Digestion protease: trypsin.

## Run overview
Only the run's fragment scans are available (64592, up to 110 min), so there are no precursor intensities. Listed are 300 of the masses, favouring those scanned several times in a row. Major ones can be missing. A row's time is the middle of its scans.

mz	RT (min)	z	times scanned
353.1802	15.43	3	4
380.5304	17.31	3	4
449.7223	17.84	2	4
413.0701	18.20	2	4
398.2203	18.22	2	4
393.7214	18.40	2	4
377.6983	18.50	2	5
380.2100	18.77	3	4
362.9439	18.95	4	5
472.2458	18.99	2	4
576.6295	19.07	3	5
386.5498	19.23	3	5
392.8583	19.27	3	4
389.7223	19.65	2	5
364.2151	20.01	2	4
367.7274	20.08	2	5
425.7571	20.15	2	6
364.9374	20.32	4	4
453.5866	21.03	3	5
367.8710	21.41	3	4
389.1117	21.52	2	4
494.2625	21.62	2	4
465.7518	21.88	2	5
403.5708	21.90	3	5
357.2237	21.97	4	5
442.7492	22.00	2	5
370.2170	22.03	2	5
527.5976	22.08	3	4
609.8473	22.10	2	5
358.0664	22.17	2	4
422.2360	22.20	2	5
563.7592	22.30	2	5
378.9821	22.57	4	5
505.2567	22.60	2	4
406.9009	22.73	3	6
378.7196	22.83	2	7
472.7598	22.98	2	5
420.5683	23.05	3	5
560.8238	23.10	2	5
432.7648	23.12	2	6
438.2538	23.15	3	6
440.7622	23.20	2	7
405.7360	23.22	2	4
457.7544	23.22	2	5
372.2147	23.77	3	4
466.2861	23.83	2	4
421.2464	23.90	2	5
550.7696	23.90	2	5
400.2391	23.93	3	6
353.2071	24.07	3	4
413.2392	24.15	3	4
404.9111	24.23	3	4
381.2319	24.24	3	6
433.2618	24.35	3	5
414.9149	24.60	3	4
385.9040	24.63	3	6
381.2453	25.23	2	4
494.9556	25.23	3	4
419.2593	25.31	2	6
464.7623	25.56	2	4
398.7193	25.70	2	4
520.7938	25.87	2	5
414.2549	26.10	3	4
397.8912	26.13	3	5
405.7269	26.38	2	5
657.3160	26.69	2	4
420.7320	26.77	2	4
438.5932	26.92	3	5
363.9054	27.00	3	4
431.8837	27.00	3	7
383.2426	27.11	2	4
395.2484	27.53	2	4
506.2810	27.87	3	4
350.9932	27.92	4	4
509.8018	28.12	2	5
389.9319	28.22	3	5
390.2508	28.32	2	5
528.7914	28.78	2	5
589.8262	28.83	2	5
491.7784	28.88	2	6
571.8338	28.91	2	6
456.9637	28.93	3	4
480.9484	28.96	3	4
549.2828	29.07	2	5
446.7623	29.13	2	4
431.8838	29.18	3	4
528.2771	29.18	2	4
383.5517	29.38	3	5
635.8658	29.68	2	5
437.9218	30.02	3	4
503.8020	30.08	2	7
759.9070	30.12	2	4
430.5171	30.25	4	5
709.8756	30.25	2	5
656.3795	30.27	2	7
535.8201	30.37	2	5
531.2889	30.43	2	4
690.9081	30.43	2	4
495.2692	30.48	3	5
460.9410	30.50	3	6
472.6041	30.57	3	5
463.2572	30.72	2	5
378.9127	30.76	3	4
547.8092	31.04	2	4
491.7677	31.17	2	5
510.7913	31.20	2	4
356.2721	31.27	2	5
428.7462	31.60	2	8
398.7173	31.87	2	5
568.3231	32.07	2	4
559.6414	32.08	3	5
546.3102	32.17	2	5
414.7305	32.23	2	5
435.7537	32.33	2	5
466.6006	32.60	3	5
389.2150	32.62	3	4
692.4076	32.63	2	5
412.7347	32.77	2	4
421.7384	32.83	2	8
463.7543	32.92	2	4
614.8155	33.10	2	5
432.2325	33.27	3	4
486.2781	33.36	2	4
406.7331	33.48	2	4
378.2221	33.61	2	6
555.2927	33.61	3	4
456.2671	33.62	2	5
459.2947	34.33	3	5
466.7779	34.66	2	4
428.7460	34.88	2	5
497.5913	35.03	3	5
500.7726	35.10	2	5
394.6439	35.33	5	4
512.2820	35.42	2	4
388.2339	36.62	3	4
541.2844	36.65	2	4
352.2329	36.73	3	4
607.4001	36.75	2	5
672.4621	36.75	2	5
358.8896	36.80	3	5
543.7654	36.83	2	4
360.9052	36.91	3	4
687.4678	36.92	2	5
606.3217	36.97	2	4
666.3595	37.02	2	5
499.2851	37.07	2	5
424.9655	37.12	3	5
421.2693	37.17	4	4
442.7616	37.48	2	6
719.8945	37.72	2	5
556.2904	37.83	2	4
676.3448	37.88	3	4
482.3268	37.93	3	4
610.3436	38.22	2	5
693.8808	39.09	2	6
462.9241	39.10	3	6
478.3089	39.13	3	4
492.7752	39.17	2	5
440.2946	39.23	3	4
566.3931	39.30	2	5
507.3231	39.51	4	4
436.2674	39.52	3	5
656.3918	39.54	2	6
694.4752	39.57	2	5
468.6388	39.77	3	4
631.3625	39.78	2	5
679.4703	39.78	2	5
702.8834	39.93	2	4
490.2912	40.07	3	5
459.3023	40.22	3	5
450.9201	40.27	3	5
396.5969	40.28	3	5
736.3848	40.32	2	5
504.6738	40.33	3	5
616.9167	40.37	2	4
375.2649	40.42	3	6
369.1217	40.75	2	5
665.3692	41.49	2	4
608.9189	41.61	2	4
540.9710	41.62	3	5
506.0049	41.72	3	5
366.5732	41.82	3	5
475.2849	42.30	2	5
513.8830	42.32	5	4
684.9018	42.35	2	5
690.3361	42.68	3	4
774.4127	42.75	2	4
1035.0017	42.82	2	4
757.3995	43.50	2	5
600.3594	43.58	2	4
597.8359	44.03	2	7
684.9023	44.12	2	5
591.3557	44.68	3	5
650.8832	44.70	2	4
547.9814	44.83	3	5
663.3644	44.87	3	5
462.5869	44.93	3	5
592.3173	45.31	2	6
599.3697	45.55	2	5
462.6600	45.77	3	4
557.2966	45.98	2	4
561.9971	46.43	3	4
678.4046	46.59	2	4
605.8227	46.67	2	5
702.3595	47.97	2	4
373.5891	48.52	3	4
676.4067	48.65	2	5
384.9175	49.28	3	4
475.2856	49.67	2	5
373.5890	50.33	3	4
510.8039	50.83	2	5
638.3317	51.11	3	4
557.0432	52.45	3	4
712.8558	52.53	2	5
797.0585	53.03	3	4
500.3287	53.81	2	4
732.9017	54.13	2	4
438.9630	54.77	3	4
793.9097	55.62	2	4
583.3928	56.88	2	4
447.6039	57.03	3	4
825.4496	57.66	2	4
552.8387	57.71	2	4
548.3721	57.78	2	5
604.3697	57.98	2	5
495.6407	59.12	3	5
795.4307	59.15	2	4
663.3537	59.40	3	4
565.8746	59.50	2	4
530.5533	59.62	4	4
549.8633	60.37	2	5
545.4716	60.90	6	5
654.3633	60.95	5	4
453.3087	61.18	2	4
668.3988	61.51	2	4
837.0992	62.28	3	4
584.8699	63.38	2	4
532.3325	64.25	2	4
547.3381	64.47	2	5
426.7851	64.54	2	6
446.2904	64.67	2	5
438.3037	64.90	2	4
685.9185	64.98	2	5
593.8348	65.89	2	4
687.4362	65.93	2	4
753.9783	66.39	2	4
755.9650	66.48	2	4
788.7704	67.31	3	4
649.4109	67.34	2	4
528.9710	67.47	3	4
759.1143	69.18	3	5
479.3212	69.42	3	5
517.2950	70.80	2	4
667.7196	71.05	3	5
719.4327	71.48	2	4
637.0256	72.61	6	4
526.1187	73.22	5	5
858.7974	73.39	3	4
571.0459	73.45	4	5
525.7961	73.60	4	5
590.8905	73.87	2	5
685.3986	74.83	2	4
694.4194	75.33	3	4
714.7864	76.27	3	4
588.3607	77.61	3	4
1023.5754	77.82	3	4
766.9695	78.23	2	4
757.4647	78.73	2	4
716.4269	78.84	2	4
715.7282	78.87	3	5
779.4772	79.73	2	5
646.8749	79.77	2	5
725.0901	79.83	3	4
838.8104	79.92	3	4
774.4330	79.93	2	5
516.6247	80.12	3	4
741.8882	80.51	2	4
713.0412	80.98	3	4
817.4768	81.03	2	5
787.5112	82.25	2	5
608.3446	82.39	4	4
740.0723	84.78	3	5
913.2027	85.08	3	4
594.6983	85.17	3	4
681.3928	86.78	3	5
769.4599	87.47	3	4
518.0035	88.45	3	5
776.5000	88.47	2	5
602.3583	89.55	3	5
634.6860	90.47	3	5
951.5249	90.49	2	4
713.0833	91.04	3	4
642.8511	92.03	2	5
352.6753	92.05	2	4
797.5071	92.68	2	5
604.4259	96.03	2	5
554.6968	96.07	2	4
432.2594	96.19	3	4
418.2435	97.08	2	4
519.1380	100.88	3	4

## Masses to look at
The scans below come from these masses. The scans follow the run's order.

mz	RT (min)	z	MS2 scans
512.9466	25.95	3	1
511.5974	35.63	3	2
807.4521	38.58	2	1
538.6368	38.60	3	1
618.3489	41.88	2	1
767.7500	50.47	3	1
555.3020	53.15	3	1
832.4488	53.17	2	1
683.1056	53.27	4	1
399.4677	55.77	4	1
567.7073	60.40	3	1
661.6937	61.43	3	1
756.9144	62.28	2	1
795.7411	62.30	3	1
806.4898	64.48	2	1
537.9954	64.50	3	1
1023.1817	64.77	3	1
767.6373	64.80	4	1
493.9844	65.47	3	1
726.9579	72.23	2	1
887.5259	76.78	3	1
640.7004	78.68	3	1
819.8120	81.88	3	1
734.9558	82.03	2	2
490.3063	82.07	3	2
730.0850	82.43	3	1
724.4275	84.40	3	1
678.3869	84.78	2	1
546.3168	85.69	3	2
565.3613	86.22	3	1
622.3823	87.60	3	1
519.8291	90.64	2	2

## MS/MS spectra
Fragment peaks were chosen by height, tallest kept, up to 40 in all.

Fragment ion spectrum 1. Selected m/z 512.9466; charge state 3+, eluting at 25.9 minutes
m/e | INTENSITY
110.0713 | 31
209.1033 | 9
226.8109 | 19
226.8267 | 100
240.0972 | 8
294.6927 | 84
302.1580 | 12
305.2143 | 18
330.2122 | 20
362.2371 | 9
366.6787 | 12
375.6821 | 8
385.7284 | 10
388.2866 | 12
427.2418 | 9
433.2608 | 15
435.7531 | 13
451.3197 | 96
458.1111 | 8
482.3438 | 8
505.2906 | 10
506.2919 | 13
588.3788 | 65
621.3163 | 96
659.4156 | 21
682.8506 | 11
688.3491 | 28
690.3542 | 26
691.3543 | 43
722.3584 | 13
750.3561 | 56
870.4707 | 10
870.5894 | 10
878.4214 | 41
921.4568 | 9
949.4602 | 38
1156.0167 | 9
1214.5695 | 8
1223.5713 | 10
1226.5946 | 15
Interpretation: [TMTpro]-GGSDEQAHK[TMTpro] (99%)
Annotated peaks:
451.3197	y1
588.3788	y2
294.6927	y2 2+
659.4156	y3
330.2122	y3 2+
362.2371	b1
506.2919	b3
621.3163	b4
750.3561	b5
878.4214	b6
949.4602	b7
385.7284	y4-NH3 2+
921.4568	a7
209.1033	internal-AH
110.0713	imm(H)
305.2143	tag ion

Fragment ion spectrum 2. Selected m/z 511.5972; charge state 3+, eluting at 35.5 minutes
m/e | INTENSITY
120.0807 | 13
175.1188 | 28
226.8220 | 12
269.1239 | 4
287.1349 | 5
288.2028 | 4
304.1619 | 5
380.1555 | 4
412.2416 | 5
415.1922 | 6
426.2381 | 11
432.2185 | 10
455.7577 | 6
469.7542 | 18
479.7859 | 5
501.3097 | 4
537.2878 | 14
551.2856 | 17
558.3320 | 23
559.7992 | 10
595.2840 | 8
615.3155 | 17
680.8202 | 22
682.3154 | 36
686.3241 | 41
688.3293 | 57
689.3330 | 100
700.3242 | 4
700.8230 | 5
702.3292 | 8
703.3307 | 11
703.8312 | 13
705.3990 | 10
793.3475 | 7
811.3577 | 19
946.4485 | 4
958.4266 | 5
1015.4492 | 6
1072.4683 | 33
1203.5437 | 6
Interpretation: [TMTpro]-RGGFESYQER (99%)
Annotated peaks:
175.1188	y1
304.1619	y2
432.2185	y3
595.2840	y4
682.3154	y5
811.3577	y6
958.4266	y7
1015.4492	y8
1072.4683	y9
426.2381	b5 2+
469.7542	b6 2+
551.2856	b7 2+
615.3155	b8 2+
287.1349	y2-NH3
415.1922	y3-NH3
793.3475	y6-H2O
501.3097	b2-NH3
558.3320	b3-NH3
705.3990	b4-NH3
120.0807	imm(F)

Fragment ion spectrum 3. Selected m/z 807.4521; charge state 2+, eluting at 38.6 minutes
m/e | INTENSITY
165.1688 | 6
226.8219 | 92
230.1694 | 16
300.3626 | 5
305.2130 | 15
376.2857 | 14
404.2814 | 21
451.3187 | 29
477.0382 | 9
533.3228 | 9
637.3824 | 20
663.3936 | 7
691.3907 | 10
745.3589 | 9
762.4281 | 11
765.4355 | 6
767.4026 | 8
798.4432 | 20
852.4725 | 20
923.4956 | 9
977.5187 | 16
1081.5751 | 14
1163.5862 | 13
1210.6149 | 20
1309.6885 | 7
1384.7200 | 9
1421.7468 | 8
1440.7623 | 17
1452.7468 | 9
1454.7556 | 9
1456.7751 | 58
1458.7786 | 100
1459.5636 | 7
Interpretation: [TMTpro]-VEGTASQGQ[Deamidated]K[TMTpro] (98%)
Annotated peaks:
451.3187	y1
637.3824	y3
765.4355	y4
852.4725	y5
923.4956	y6
1081.5751	y8
1210.6149	y9
404.2814	b1
533.3228	b2
691.3907	b4
762.4281	b5
977.5187	b7
1163.5862	b9
376.2857	a1
663.3936	a4
798.4432	parent-H2O 2+
305.2130	tag ion

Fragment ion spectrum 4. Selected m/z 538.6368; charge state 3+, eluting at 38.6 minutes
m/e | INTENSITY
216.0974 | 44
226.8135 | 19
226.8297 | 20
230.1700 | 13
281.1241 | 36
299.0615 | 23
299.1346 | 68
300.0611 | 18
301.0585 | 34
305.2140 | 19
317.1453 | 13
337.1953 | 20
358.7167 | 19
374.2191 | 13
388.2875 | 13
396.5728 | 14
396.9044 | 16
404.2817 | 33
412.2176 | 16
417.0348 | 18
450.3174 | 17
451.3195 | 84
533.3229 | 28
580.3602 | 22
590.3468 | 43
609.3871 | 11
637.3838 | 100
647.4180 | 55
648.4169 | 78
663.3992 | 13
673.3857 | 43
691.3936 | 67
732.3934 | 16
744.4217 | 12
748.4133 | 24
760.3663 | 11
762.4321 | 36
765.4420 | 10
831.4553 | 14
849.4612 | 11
Same neutral mass as scan 3, at another charge and at about the same time. Shared peaks include that scan's b1, b2, b4, b5, y1, y3 and y4.
Interpretation: [TMTpro]-VEGTASQGQ[Deamidated]K[TMTpro] (99%)
Annotated peaks:
451.3195	y1
580.3602	y2
637.3838	y3
765.4420	y4
404.2817	b1
533.3229	b2
590.3468	b3
691.3936	b4
762.4321	b5
849.4612	b6
748.4133	y4-NH3
673.3857	b4-H2O
744.4217	b5-H2O
831.4553	b6-H2O
663.3992	a4
216.0974	internal-SQ
317.1453	internal-GTAS
305.2140	tag ion

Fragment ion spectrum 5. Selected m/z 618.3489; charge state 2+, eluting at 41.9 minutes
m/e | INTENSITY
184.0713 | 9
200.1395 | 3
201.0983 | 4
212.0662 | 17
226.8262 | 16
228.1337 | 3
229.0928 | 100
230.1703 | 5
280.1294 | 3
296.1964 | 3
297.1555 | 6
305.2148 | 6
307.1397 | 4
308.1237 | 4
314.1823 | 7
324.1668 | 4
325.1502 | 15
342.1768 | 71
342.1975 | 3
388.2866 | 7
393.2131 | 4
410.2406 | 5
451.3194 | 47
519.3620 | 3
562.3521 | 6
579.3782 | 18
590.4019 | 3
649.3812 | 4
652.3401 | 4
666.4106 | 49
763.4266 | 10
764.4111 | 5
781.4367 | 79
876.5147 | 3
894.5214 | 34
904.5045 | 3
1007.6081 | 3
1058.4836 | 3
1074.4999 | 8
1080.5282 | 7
Interpretation: NNLIDSQK[TMTpro] (99%)
Annotated peaks:
451.3194	y1
579.3782	y2
666.4106	y3
781.4367	y4
894.5214	y5
1007.6081	y6
229.0928	b2
342.1768	b3
562.3521	y2-NH3
649.3812	y3-NH3
763.4266	y4-H2O
764.4111	y4-NH3
876.5147	y5-H2O
212.0662	b2-NH3
324.1668	b3-H2O
325.1502	b3-NH3
201.0983	a2
314.1823	a3
200.1395	internal-NL-CO
228.1337	internal-NL
305.2148	tag ion

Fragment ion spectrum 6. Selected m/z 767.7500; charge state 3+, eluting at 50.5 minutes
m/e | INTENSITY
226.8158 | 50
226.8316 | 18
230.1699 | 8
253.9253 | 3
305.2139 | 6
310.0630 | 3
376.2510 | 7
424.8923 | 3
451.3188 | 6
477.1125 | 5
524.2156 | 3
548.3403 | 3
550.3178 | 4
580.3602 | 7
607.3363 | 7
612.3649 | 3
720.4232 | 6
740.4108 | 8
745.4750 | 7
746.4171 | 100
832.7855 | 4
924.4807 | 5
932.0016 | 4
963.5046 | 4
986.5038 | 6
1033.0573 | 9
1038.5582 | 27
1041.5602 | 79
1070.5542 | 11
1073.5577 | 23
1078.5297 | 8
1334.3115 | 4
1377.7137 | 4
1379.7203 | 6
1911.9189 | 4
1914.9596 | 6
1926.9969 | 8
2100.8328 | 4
Interpretation: [TMTpro]-ASSGLNEDEIQK[TMTpro]M[Oxidation]VR (90%)
Annotated peaks:
612.3649	y7 2+
376.2510	b1
550.3178	b3
607.3363	b4
720.4232	b5
963.5046	b7
1078.5297	b8
580.3602	y7-CH4SO 2+
932.0016	b12-H2O 2+
746.4171	parent-CH4SO 3+
305.2139	tag ion

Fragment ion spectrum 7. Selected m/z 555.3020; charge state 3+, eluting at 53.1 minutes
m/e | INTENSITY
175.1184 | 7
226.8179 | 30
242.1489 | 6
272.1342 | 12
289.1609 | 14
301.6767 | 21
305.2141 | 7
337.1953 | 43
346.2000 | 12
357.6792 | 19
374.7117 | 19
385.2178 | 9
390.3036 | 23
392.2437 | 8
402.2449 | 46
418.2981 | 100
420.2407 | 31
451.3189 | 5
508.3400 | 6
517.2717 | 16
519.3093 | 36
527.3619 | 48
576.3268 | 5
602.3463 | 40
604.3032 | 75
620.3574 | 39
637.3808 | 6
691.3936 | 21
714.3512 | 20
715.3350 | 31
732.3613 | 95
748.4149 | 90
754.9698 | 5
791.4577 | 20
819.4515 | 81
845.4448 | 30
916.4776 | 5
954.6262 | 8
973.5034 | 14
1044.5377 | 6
Interpretation: [TMTpro]-DVTAGAIQSDINR (99%)
Annotated peaks:
175.1184	y1
289.1609	y2
402.2449	y3
517.2717	y4
604.3032	y5
732.3613	y6
845.4448	y7
916.4776	y8
973.5034	y9
1044.5377	y10
420.2407	b1
519.3093	b2
620.3574	b3
691.3936	b4
748.4149	b5
819.4515	b6
272.1342	y2-NH3
385.2178	y3-NH3
714.3512	y6-H2O
715.3350	y6-NH3
357.6792	y6-H2O 2+
602.3463	b3-H2O
392.2437	a1
791.4577	a6
242.1489	internal-IQ
305.2141	tag ion

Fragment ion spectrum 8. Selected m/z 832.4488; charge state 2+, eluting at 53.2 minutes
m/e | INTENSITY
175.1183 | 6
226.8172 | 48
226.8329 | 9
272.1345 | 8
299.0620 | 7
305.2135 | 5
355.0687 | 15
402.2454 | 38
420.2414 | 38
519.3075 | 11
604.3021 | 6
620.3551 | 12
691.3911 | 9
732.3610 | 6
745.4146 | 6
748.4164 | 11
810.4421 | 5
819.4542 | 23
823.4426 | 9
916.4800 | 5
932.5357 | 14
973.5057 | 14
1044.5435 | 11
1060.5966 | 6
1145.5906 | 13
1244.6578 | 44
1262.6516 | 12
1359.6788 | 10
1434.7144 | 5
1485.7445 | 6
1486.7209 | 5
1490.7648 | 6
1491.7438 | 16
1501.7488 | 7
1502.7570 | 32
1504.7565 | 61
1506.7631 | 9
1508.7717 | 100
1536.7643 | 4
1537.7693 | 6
The same neutral mass as scan 7, at another charge and at about the same time. Recurring here: that scan's b6, y1, y3, y5, y6, y8, y9 and y10.
Interpretation: [TMTpro]-DVTAGAIQSDINR (99%)
Annotated peaks:
175.1183	y1
402.2454	y3
604.3021	y5
732.3610	y6
916.4800	y8
973.5057	y9
1044.5435	y10
1145.5906	y11
1244.6578	y12
420.2414	b1
519.3075	b2
620.3551	b3
691.3911	b4
748.4164	b5
819.4542	b6
932.5357	b7
1060.5966	b8
1262.6516	b10
272.1345	y2-NH3
823.4426	parent-H2O 2+
305.2135	tag ion

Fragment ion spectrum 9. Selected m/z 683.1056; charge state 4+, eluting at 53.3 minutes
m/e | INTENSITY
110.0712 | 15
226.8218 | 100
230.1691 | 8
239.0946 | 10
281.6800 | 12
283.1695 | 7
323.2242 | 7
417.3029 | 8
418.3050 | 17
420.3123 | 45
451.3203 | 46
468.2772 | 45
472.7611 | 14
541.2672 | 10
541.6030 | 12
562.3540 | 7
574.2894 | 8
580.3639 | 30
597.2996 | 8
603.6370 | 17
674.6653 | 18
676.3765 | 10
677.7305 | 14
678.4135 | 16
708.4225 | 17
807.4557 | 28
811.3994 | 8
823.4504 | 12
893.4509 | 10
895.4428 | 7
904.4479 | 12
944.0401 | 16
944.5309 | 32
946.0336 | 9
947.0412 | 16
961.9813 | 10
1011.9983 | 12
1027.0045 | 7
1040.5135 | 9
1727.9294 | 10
Interpretation: [TMTpro]-YPIEHYENRDVSVDGAEK[TMTpro] (99%)
Annotated peaks:
451.3203	y1
580.3639	y2
708.4225	y4
823.4504	y5
893.4509	y13 2+
961.9813	y14 2+
468.2772	b1
678.4135	b3
807.4557	b4
472.7611	b5 2+
811.3994	b10 2+
541.2672	b10 3+
574.2894	b11 3+
904.4479	b12 2+
674.6653	b14 3+
562.3540	y2-H2O
281.6800	y2-H2O 2+
895.4428	b12-H2O 2+
110.0712	imm(H)
541.6030	b10 3+ isotope

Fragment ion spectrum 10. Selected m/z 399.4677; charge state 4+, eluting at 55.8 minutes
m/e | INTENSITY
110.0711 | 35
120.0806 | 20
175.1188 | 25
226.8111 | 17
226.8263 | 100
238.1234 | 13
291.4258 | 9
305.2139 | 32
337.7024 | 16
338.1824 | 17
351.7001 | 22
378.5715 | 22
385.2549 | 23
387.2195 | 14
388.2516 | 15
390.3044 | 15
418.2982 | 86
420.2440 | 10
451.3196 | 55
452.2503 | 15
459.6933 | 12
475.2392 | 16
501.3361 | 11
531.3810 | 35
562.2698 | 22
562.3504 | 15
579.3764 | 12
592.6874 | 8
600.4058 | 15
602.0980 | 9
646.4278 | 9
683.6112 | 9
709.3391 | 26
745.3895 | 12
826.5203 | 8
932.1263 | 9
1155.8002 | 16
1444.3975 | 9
Interpretation: [TMTpro]-M[Oxidation]LHALFSHYR (99%)
Annotated peaks:
175.1188	y1
338.1824	y2
475.2392	y3
238.1234	y3 2+
562.2698	y4
709.3391	y5
452.2503	b1
351.7001	b3 2+
387.2195	b4 2+
501.3361	b2-CH4SO
110.0711	imm(H)
120.0806	imm(F)
305.2139	tag ion

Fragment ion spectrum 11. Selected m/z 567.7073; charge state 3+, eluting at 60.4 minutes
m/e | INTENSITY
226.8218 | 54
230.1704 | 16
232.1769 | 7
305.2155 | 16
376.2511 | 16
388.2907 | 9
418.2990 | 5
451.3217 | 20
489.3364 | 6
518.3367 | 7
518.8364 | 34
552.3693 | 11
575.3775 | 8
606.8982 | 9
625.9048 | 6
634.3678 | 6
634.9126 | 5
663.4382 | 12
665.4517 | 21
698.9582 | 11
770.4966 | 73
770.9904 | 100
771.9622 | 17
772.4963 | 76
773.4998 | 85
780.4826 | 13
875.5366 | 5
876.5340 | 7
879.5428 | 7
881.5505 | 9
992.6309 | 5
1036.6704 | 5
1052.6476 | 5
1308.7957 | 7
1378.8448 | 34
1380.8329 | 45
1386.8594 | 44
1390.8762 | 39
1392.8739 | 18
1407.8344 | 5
Interpretation: [TMTpro]-ALK[TMTpro]DLTK[TMTpro] (99%)
Annotated peaks:
451.3217	y1
552.3693	y2
665.4517	y3
780.4826	y4
606.8982	y5 2+
663.4382	y6 2+
376.2511	b1
489.3364	b2
1036.6704	b4
518.8364	b4 2+
575.3775	b5 2+
625.9048	b6 2+
305.2155	tag ion

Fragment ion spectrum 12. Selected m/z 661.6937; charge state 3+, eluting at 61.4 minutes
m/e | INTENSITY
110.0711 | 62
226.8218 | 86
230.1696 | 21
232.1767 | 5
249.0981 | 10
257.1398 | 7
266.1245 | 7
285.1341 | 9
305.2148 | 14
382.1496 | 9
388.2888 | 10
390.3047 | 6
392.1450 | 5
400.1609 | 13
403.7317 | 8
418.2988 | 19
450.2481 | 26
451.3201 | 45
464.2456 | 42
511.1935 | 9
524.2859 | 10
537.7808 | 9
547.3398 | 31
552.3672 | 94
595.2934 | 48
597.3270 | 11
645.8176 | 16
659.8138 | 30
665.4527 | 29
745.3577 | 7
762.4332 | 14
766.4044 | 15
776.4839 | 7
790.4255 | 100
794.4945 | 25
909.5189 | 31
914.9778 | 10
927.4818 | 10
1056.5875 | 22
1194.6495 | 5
Interpretation: [TMTpro]-LEN[Deamidated]QHFDEITK[TMTpro] (50%) or [TMTpro]-LENQ[Deamidated]HFDEITK[TMTpro] (45%)
Annotated peaks, taking the likeliest candidate:
451.3201	y1
552.3672	y2
665.4527	y3
794.4945	y4
909.5189	y5
1056.5875	y6
597.3270	y7 2+
418.2988	b1
547.3398	b2
790.4255	b4
927.4818	b5
464.2456	b5 2+
537.7808	b6 2+
595.2934	b7 2+
659.8138	b8 2+
776.4839	y4-H2O
390.3047	a1
762.4332	a4
257.1398	internal-HF-CO
266.1245	internal-QH
285.1341	internal-HF
392.1450	internal-FDE
400.1609	internal-HFD
110.0711	imm(H)
305.2148	tag ion

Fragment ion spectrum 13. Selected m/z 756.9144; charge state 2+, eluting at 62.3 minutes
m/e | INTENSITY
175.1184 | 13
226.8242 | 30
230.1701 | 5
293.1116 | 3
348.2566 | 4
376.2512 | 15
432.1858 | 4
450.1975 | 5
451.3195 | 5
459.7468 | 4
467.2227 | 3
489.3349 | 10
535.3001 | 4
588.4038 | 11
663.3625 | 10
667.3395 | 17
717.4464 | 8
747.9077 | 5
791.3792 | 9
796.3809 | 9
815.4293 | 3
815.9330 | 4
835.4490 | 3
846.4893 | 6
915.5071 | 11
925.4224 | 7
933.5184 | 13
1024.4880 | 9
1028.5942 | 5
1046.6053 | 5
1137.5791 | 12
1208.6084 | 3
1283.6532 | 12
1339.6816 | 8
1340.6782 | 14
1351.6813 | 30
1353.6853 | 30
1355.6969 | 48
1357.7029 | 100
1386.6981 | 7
Interpretation: [TMTpro]-ALVQ[Deamidated]ESIYER (99%)
Annotated peaks:
175.1184	y1
467.2227	y3
667.3395	y5
796.3809	y6
925.4224	y7
1024.4880	y8
1137.5791	y9
376.2512	b1
489.3349	b2
588.4038	b3
717.4464	b4
846.4893	b5
933.5184	b6
1046.6053	b7
450.1975	y3-NH3
915.5071	b6-H2O
1028.5942	b7-H2O
348.2566	a1
747.9077	parent-H2O 2+

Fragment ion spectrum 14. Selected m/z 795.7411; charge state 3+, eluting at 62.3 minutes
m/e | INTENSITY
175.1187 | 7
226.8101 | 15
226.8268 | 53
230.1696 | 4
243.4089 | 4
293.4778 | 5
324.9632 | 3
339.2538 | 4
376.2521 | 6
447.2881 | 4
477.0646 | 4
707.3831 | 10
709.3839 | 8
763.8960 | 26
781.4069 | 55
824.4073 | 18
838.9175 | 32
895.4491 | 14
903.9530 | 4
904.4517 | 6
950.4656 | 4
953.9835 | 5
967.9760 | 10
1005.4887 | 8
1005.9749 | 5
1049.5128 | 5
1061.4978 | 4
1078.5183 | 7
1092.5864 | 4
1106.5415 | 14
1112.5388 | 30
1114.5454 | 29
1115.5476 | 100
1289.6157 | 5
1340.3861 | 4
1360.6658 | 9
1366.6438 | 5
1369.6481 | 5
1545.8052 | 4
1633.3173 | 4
Interpretation: [TMTpro]-AAFDDAIAARENEQQYIR (99%)
Annotated peaks:
175.1187	y1
707.3831	y5
950.4656	y7
781.4069	y13 2+
838.9175	y14 2+
1005.4887	y17 2+
376.2521	b1
447.2881	b2
709.3839	b4
824.4073	b5
895.4491	b6
903.9530	b14 2+
967.9760	b15 2+
1049.5128	b16 2+
1061.4978	y8-H2O
1289.6157	y10-NH3
1360.6658	y11-NH3
904.4517	b14 2+ isotope

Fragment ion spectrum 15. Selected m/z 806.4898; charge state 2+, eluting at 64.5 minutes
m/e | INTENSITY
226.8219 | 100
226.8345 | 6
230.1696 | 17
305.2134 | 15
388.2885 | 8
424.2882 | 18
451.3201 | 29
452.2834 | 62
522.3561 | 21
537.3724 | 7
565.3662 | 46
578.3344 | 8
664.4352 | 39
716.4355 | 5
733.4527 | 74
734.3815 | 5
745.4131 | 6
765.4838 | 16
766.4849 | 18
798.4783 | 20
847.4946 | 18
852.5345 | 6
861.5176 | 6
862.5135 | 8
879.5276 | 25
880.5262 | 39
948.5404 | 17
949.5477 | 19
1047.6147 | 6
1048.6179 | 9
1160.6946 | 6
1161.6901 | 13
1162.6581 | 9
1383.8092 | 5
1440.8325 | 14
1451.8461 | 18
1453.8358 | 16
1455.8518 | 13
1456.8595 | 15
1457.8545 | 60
Interpretation: [TMTpro]-FIVTNPNAK[TMTpro] (99%)
Annotated peaks:
451.3201	y1
522.3561	y2
733.4527	y4
847.4946	y5
948.5404	y6
1047.6147	y7
1160.6946	y8
452.2834	b1
565.3662	b2
664.4352	b3
765.4838	b4
879.5276	b5
861.5176	b5-H2O
424.2882	a1
537.3724	a2
305.2134	tag ion
949.5477	y6 isotope

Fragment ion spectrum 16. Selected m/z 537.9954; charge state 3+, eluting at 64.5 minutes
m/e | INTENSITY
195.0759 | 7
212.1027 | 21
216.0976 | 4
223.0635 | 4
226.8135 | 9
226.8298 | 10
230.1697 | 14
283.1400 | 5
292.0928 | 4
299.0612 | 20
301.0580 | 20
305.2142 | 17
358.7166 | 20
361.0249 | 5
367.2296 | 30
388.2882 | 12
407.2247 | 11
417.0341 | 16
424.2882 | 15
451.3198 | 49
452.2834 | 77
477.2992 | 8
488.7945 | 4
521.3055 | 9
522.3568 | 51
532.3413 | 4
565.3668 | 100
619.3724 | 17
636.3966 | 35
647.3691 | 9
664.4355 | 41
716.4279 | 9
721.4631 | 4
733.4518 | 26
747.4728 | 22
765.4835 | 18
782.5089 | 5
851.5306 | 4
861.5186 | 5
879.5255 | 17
Same neutral mass as scan 15, at another charge and at about the same time. The peaks in common include that scan's b1, b2, b3, b4, b5, y1, y2 and y4.
Interpretation: [TMTpro]-FIVTNPNAK[TMTpro] (99%)
Annotated peaks:
451.3198	y1
522.3568	y2
636.3966	y3
733.4518	y4
367.2296	y4 2+
452.2834	b1
565.3668	b2
664.4355	b3
765.4835	b4
879.5255	b5
619.3724	y3-NH3
716.4279	y4-NH3
358.7166	y4-NH3 2+
747.4728	b4-H2O
861.5186	b5-H2O
424.2882	a1
851.5306	a5
212.1027	internal-NP
216.0976	internal-TN
283.1400	internal-PNA
305.2142	tag ion

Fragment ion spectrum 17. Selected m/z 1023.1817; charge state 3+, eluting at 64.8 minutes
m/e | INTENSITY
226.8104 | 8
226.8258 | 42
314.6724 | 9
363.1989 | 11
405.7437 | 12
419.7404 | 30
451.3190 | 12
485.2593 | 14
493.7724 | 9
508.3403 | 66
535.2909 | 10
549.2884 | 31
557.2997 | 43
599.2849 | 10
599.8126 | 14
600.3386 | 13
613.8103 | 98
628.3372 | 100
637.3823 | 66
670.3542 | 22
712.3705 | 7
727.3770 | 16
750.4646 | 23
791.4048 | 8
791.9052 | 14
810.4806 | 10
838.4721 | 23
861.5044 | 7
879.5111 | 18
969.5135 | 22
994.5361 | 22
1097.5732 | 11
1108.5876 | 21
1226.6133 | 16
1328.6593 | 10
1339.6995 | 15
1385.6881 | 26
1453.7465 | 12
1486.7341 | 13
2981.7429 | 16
Interpretation: [TMTpro]-DHAPLMQEINQTGGYNDEIEGK[TMTpro] (99%)
Annotated peaks:
451.3190	y1
508.3403	y2
637.3823	y3
750.4646	y4
879.5111	y5
994.5361	y6
1108.5876	y7
1328.6593	y9
1385.6881	y10
1486.7341	y11
557.2997	b2
628.3372	b3
314.6724	b3 2+
363.1989	b4 2+
838.4721	b5
419.7404	b5 2+
969.5135	b6
485.2593	b6 2+
1097.5732	b7
549.2884	b7 2+
1226.6133	b8
613.8103	b8 2+
1339.6995	b9
670.3542	b9 2+
1453.7465	b10
727.3770	b10 2+
791.4048	b11 2+
861.5044	y5-H2O
600.3386	a3
810.4806	a5
599.2849	internal-PLMQE
712.3705	internal-PLMQEI
791.9052	b11 2+ isotope

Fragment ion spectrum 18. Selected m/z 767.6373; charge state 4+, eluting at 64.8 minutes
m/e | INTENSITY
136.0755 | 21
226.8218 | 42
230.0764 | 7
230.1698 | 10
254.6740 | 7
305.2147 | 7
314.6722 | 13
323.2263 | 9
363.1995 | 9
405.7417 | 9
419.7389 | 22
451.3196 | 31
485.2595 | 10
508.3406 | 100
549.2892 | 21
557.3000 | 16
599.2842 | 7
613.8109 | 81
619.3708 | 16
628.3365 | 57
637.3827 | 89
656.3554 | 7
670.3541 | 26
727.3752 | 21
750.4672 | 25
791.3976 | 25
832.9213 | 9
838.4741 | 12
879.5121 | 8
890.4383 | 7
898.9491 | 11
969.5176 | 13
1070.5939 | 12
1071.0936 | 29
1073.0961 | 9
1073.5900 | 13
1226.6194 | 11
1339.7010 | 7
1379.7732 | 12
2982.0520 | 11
Same neutral mass as scan 17, in a different charge state and at about the same time. Shared peaks include that scan's b9 2+, b10 2+, b11 2+, y1, y2, y3, y4 and y5.
Interpretation: [TMTpro]-DHAPLMQEINQTGGYNDEIEGK[TMTpro] (99%)
Annotated peaks:
451.3196	y1
508.3406	y2
254.6740	y2 2+
637.3827	y3
750.4672	y4
879.5121	y5
557.3000	b2
628.3365	b3
314.6722	b3 2+
363.1995	b4 2+
838.4741	b5
419.7389	b5 2+
969.5176	b6
485.2595	b6 2+
549.2892	b7 2+
1226.6194	b8
613.8109	b8 2+
1339.7010	b9
670.3541	b9 2+
727.3752	b10 2+
791.3976	b11 2+
898.9491	b14 2+
619.3708	y3-H2O
832.9213	b12-H2O 2+
890.4383	b14-NH3 2+
230.0764	internal-ND
599.2842	internal-PLMQE
136.0755	imm(Y)
305.2147	tag ion

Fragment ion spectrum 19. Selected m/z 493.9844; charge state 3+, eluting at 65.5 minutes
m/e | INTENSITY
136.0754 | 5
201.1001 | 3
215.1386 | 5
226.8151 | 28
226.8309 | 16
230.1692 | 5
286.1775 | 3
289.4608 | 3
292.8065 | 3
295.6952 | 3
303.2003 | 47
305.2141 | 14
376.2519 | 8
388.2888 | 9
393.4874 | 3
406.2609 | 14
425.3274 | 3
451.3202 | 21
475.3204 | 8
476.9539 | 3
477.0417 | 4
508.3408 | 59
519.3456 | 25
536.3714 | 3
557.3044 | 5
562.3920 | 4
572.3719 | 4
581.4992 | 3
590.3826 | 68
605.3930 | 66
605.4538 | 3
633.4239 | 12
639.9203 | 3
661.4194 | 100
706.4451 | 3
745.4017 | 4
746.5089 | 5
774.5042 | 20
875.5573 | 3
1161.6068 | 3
Interpretation: [TMTpro]-TLAALTPGK[TMTpro] (99%)
Annotated peaks:
451.3202	y1
508.3408	y2
605.3930	y3
303.2003	y3 2+
706.4451	y4
406.2609	b1
519.3456	b2
590.3826	b3
661.4194	b4
774.5042	b5
875.5573	b6
572.3719	b3-H2O
562.3920	a3
633.4239	a4
746.5089	a5
215.1386	internal-LT
286.1775	internal-ALT
305.2141	tag ion

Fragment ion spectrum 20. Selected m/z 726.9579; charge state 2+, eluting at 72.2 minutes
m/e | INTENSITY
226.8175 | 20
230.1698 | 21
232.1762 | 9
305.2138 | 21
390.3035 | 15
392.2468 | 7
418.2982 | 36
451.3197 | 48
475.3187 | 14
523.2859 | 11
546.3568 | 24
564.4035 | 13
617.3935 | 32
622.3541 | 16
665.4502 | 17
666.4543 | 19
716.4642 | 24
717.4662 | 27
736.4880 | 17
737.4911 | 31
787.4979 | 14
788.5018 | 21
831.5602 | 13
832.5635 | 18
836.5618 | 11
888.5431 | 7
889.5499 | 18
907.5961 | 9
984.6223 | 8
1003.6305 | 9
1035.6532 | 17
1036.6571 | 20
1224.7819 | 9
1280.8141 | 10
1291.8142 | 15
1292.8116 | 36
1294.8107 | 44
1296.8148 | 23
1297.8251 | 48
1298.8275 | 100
Interpretation: [TMTpro]-SMVPALVK[TMTpro] (45%)
Annotated peaks:
451.3197	y1
831.5602	y5
392.2468	b1
523.2859	b2
622.3541	b3
305.2138	tag ion
Probable second peptide in the scan: [TMTpro]-LGAAVATLK[TMTpro] [z=2] - b2 475.3187, b3 546.3568, y2 564.4035, b4 617.3935, y3 665.4502, b5 716.4642, y4 736.4880, b6 787.4979, b7 888.5431

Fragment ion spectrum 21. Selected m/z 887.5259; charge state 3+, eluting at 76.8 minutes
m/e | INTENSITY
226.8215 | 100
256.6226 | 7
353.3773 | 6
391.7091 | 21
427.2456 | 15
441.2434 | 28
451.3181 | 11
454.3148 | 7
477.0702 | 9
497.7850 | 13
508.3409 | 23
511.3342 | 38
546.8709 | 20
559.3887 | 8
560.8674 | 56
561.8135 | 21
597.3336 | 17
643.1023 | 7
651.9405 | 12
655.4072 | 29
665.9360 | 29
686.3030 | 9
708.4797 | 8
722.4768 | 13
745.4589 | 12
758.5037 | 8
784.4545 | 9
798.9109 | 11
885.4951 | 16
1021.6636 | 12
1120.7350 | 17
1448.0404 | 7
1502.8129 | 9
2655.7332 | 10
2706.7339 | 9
Interpretation: [TMTpro]-K[TMTpro]AVNVPLLANM[Oxidation]TEFGK[TMTpro] (99%)
Annotated peaks:
451.3181	y1
508.3409	y2
655.4072	y3
784.4545	y4
885.4951	y5
454.3148	b3 2+
1021.6636	b4
511.3342	b4 2+
1120.7350	b5
560.8674	b5 2+
665.9360	b7 2+
722.4768	b8 2+

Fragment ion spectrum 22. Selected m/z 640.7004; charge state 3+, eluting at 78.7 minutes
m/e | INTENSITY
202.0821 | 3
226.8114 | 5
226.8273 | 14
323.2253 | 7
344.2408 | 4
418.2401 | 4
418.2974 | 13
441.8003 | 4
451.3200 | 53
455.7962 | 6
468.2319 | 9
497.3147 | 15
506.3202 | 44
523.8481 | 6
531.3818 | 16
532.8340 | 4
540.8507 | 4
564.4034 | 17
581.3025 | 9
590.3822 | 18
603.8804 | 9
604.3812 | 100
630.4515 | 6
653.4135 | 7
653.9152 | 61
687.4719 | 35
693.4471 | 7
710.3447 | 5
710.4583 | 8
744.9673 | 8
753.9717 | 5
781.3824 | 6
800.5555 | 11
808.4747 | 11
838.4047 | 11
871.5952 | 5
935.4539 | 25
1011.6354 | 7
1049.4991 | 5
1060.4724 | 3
Interpretation: [TMTpro]-LIVGLANPGAEYAATR (99%)
Annotated peaks:
418.2401	y4
581.3025	y5
710.3447	y6
781.3824	y7
838.4047	y8
935.4539	y9
468.2319	y9 2+
1049.4991	y10
418.2974	b1
531.3818	b2
630.4515	b3
687.4719	b4
800.5555	b5
871.5952	b6

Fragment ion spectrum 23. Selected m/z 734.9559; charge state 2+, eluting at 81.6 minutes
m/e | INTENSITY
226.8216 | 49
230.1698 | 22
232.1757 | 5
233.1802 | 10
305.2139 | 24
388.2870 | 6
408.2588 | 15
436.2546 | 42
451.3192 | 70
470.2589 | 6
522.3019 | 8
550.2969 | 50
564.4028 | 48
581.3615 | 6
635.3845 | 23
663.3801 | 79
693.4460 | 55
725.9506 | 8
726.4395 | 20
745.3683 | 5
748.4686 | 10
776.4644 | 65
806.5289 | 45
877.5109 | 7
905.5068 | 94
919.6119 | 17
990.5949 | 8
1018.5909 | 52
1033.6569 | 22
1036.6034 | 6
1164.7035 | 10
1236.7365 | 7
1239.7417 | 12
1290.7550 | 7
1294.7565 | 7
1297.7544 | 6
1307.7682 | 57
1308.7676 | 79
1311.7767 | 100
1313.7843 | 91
Interpretation: [TMTpro]-MNLLEIK[TMTpro] (99%)
Annotated peaks:
451.3192	y1
564.4028	y2
693.4460	y3
806.5289	y4
919.6119	y5
1033.6569	y6
436.2546	b1
550.2969	b2
663.3801	b3
776.4644	b4
905.5068	b5
1018.5909	b6
408.2588	a1
522.3019	a2
635.3845	a3
748.4686	a4
877.5109	a5
990.5949	a6
725.9506	parent-H2O 2+
726.4395	parent-NH3 2+
470.2589	internal-NLLE
305.2139	tag ion

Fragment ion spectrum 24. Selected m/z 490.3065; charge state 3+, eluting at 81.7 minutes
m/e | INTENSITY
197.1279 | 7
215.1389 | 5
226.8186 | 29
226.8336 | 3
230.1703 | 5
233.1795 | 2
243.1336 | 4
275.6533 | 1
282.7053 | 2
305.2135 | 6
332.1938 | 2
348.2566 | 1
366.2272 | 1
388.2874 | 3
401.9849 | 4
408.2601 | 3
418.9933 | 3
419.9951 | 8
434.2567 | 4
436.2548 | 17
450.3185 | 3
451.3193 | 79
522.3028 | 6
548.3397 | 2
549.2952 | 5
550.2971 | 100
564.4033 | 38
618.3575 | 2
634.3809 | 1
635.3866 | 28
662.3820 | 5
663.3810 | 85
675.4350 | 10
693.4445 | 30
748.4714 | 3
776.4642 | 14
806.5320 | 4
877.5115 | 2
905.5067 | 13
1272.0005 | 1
Same neutral mass as scan 23, in a different charge state and at about the same time. Shared peaks include scan 23's b2, b3, b4, b5, y1, y2, y3 and y4.
Interpretation: [TMTpro]-MNLLEIK[TMTpro] (99%)
Annotated peaks:
451.3193	y1
564.4033	y2
282.7053	y2 2+
693.4445	y3
806.5320	y4
436.2548	b1
550.2971	b2
663.3810	b3
776.4642	b4
905.5067	b5
675.4350	y3-H2O
408.2601	a1
522.3028	a2
635.3866	a3
748.4714	a4
877.5115	a5
215.1389	internal-LE-CO
243.1336	internal-LE
305.2135	tag ion

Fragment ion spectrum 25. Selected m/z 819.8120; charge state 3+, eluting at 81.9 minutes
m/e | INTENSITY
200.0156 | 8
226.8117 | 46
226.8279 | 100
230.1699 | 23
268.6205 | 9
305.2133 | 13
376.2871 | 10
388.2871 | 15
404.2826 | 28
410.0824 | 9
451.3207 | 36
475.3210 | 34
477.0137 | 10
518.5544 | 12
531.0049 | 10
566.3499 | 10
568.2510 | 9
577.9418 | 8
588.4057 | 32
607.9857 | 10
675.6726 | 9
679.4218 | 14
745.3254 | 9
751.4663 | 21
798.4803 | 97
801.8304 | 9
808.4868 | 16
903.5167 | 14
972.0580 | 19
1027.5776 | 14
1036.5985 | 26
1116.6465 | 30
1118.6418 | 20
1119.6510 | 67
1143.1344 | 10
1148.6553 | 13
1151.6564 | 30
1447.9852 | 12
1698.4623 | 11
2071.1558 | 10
Interpretation: [TMTpro]-VALYGIDYLM[Oxidation]K[TMTpro]DK[TMTpro] (99%)
Annotated peaks:
451.3207	y1
566.3499	y2
1027.5776	y12 2+
404.2826	b1
475.3210	b2
588.4057	b3
751.4663	b4
808.4868	b5
1036.5985	b7
376.2871	a1
798.4803	parent-CH4SO 3+
305.2133	tag ion

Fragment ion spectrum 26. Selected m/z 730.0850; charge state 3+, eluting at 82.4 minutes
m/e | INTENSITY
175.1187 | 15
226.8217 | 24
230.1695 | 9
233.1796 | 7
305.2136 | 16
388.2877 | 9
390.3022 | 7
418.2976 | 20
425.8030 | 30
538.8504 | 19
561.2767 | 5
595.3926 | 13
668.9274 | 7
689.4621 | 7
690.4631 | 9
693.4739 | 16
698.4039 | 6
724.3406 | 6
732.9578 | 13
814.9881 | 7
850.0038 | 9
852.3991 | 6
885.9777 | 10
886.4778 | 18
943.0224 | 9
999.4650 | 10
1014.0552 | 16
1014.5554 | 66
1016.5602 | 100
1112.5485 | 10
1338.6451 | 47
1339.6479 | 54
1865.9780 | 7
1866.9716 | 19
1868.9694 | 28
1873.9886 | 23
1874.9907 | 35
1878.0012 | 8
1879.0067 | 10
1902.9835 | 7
Interpretation: [TMTpro]-LK[TMTpro]PEIFQYAWER (60%) or [TMTpro]-LK[TMTpro]PELFQYAWER (35%)
Annotated peaks, taking the likeliest candidate:
175.1187	y1
561.2767	y4
724.3406	y5
852.3991	y6
999.4650	y7
1112.5485	y8
1338.6451	y10
885.9777	y11 2+
418.2976	b1
425.8030	b2 2+
538.8504	b4 2+
595.3926	b5 2+
668.9274	b6 2+
732.9578	b7 2+
850.0038	b9 2+
390.3022	a1
305.2136	tag ion
886.4778	y11 2+ isotope
1339.6479	y10 isotope

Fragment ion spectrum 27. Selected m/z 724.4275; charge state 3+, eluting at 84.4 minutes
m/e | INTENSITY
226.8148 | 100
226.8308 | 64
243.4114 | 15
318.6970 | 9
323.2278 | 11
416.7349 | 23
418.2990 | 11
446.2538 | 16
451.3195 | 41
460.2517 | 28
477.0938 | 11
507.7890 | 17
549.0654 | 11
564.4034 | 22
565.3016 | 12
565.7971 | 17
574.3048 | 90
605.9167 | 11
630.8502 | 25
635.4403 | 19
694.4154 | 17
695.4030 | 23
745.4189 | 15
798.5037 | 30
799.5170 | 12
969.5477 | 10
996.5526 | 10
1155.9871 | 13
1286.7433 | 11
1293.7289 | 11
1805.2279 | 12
Interpretation: [TMTpro]-YINHSIDLIYAIK[TMTpro] (99%)
Annotated peaks:
451.3195	y1
564.4034	y2
635.4403	y3
798.5037	y4
695.4030	b3
416.7349	b4 2+
460.2517	b5 2+
574.3048	b7 2+
630.8502	b8 2+
507.7890	b6-H2O 2+
565.3016	b7-H2O 2+
565.7971	b7-NH3 2+

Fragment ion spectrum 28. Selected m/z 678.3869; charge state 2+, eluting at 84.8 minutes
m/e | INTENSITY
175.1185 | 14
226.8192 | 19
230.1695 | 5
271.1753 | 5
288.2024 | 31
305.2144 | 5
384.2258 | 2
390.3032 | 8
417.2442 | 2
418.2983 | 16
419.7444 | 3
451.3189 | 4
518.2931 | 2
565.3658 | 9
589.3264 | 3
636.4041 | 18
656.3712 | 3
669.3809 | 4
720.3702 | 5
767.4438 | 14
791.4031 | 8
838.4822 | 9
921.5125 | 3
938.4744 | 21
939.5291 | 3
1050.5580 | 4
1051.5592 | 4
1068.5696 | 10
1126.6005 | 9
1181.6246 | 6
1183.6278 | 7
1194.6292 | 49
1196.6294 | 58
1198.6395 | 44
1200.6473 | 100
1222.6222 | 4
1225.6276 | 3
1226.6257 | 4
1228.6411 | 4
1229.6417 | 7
Interpretation: [TMTpro]-LFAMATELR (99%)
Annotated peaks:
175.1185	y1
288.2024	y2
417.2442	y3
518.2931	y4
589.3264	y5
720.3702	y6
791.4031	y7
938.4744	y8
418.2983	b1
565.3658	b2
636.4041	b3
767.4438	b4
838.4822	b5
939.5291	b6
1068.5696	b7
271.1753	y2-NH3
921.5125	b6-H2O
1050.5580	b7-H2O
390.3032	a1
669.3809	parent-H2O 2+
305.2144	tag ion
1051.5592	b7-H2O isotope

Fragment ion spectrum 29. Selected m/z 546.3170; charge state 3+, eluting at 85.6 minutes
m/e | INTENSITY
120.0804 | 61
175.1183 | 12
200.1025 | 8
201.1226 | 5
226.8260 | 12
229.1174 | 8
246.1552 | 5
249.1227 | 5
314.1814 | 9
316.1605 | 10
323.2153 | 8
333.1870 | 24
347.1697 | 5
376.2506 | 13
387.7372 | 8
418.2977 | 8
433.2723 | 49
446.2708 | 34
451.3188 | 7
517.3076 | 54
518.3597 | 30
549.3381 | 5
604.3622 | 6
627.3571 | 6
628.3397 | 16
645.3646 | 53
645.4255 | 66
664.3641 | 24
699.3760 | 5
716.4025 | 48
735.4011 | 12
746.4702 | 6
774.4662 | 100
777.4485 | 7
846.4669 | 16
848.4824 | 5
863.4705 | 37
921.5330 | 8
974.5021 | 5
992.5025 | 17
Interpretation: [TMTpro]-AGIVEFAQALSAR (99%)
Annotated peaks:
175.1183	y1
246.1552	y2
333.1870	y3
446.2708	y4
517.3076	y5
645.3646	y6
716.4025	y7
863.4705	y8
376.2506	b1
433.2723	b2
645.4255	b4
774.4662	b5
921.5330	b6
316.1605	y3-NH3
627.3571	y6-H2O
628.3397	y6-NH3
314.1814	y6-H2O 2+
699.3760	y7-NH3
974.5021	y9-H2O
518.3597	a3
746.4702	a5
200.1025	internal-AQ
201.1226	internal-LS
229.1174	internal-VE
347.1697	internal-FAQ
120.0804	imm(F)

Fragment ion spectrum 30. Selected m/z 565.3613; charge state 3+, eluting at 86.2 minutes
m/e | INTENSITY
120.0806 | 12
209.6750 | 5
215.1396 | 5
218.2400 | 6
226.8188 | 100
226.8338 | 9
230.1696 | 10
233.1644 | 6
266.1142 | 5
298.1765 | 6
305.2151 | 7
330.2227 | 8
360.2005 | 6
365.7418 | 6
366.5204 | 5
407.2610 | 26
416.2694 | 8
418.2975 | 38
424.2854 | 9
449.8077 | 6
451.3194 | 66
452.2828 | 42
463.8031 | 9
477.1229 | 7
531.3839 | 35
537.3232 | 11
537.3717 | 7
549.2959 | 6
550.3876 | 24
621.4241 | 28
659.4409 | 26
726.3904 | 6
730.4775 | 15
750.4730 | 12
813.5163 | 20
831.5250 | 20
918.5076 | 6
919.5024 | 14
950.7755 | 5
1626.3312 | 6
Interpretation: [TMTpro]-IIQATLEAVK[TMTpro] (99%)
Annotated peaks:
451.3194	y1
550.3876	y2
621.4241	y3
750.4730	y4
418.2975	b1
531.3839	b2
659.4409	b3
730.4775	b4
831.5250	b5
813.5163	b5-H2O
215.1396	internal-TL
305.2151	tag ion

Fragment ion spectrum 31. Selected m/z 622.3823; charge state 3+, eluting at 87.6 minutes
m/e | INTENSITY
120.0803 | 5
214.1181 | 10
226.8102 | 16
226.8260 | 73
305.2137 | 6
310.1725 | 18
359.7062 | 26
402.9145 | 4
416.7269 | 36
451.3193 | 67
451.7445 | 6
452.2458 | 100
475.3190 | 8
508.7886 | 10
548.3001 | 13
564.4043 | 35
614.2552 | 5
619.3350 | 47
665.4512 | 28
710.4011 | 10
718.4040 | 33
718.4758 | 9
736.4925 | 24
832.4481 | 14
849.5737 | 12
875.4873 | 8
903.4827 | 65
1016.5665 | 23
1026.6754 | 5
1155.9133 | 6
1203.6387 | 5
Interpretation: [TMTpro]-NEAVNAIIATLK[TMTpro] (99%)
Annotated peaks:
451.3193	y1
564.4043	y2
665.4512	y3
736.4925	y4
849.5737	y5
548.3001	b2
619.3350	b3
718.4040	b4
832.4481	b5
903.4827	b6
1016.5665	b7
718.4758	y4-H2O
875.4873	a6
214.1181	internal-VN
305.2137	tag ion

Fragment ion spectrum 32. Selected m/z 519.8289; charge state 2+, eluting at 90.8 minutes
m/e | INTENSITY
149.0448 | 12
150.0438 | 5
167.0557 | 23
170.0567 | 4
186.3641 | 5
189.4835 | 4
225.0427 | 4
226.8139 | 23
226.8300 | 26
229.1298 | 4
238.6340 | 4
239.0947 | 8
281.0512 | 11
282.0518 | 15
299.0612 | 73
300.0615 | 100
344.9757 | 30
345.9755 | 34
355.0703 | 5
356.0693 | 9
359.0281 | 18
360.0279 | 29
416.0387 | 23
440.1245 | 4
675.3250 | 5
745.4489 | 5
Interpretation: unassigned

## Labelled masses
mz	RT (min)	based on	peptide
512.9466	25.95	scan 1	[TMTpro]-GGSDEQAHK[TMTpro]
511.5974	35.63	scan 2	[TMTpro]-RGGFESYQER
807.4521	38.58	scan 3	[TMTpro]-VEGTASQGQ[Deamidated]K[TMTpro]
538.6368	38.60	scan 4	[TMTpro]-VEGTASQGQ[Deamidated]K[TMTpro]
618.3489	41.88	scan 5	NNLIDSQK[TMTpro]
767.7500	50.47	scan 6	[TMTpro]-ASSGLNEDEIQK[TMTpro]M[Oxidation]VR
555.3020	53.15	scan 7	[TMTpro]-DVTAGAIQSDINR
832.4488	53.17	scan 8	[TMTpro]-DVTAGAIQSDINR
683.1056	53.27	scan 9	[TMTpro]-YPIEHYENRDVSVDGAEK[TMTpro]
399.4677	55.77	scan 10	[TMTpro]-M[Oxidation]LHALFSHYR
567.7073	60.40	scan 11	[TMTpro]-ALK[TMTpro]DLTK[TMTpro]
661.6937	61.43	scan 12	[TMTpro]-LEN[Deamidated]QHFDEITK[TMTpro] (site uncertain)
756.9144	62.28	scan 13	[TMTpro]-ALVQ[Deamidated]ESIYER
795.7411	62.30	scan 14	[TMTpro]-AAFDDAIAARENEQQYIR
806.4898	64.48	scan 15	[TMTpro]-FIVTNPNAK[TMTpro]
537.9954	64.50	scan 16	[TMTpro]-FIVTNPNAK[TMTpro]
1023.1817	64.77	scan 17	[TMTpro]-DHAPLMQEINQTGGYNDEIEGK[TMTpro]
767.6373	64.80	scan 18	[TMTpro]-DHAPLMQEINQTGGYNDEIEGK[TMTpro]
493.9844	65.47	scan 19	[TMTpro]-TLAALTPGK[TMTpro]
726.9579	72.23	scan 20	[TMTpro]-SMVPALVK[TMTpro] (only a guess)
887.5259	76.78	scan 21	[TMTpro]-K[TMTpro]AVNVPLLANM[Oxidation]TEFGK[TMTpro]
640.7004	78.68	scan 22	[TMTpro]-LIVGLANPGAEYAATR
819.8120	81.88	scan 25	[TMTpro]-VALYGIDYLM[Oxidation]K[TMTpro]DK[TMTpro]
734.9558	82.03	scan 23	[TMTpro]-MNLLEIK[TMTpro]
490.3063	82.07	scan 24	[TMTpro]-MNLLEIK[TMTpro]
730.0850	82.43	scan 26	[TMTpro]-LK[TMTpro]PEIFQYAWER (I or L uncertain)
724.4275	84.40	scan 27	[TMTpro]-YINHSIDLIYAIK[TMTpro]
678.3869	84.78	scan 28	[TMTpro]-LFAMATELR
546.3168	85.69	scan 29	[TMTpro]-AGIVEFAQALSAR
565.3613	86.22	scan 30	[TMTpro]-IIQATLEAVK[TMTpro]
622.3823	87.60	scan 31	[TMTpro]-NEAVNAIIATLK[TMTpro]
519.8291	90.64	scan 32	not assigned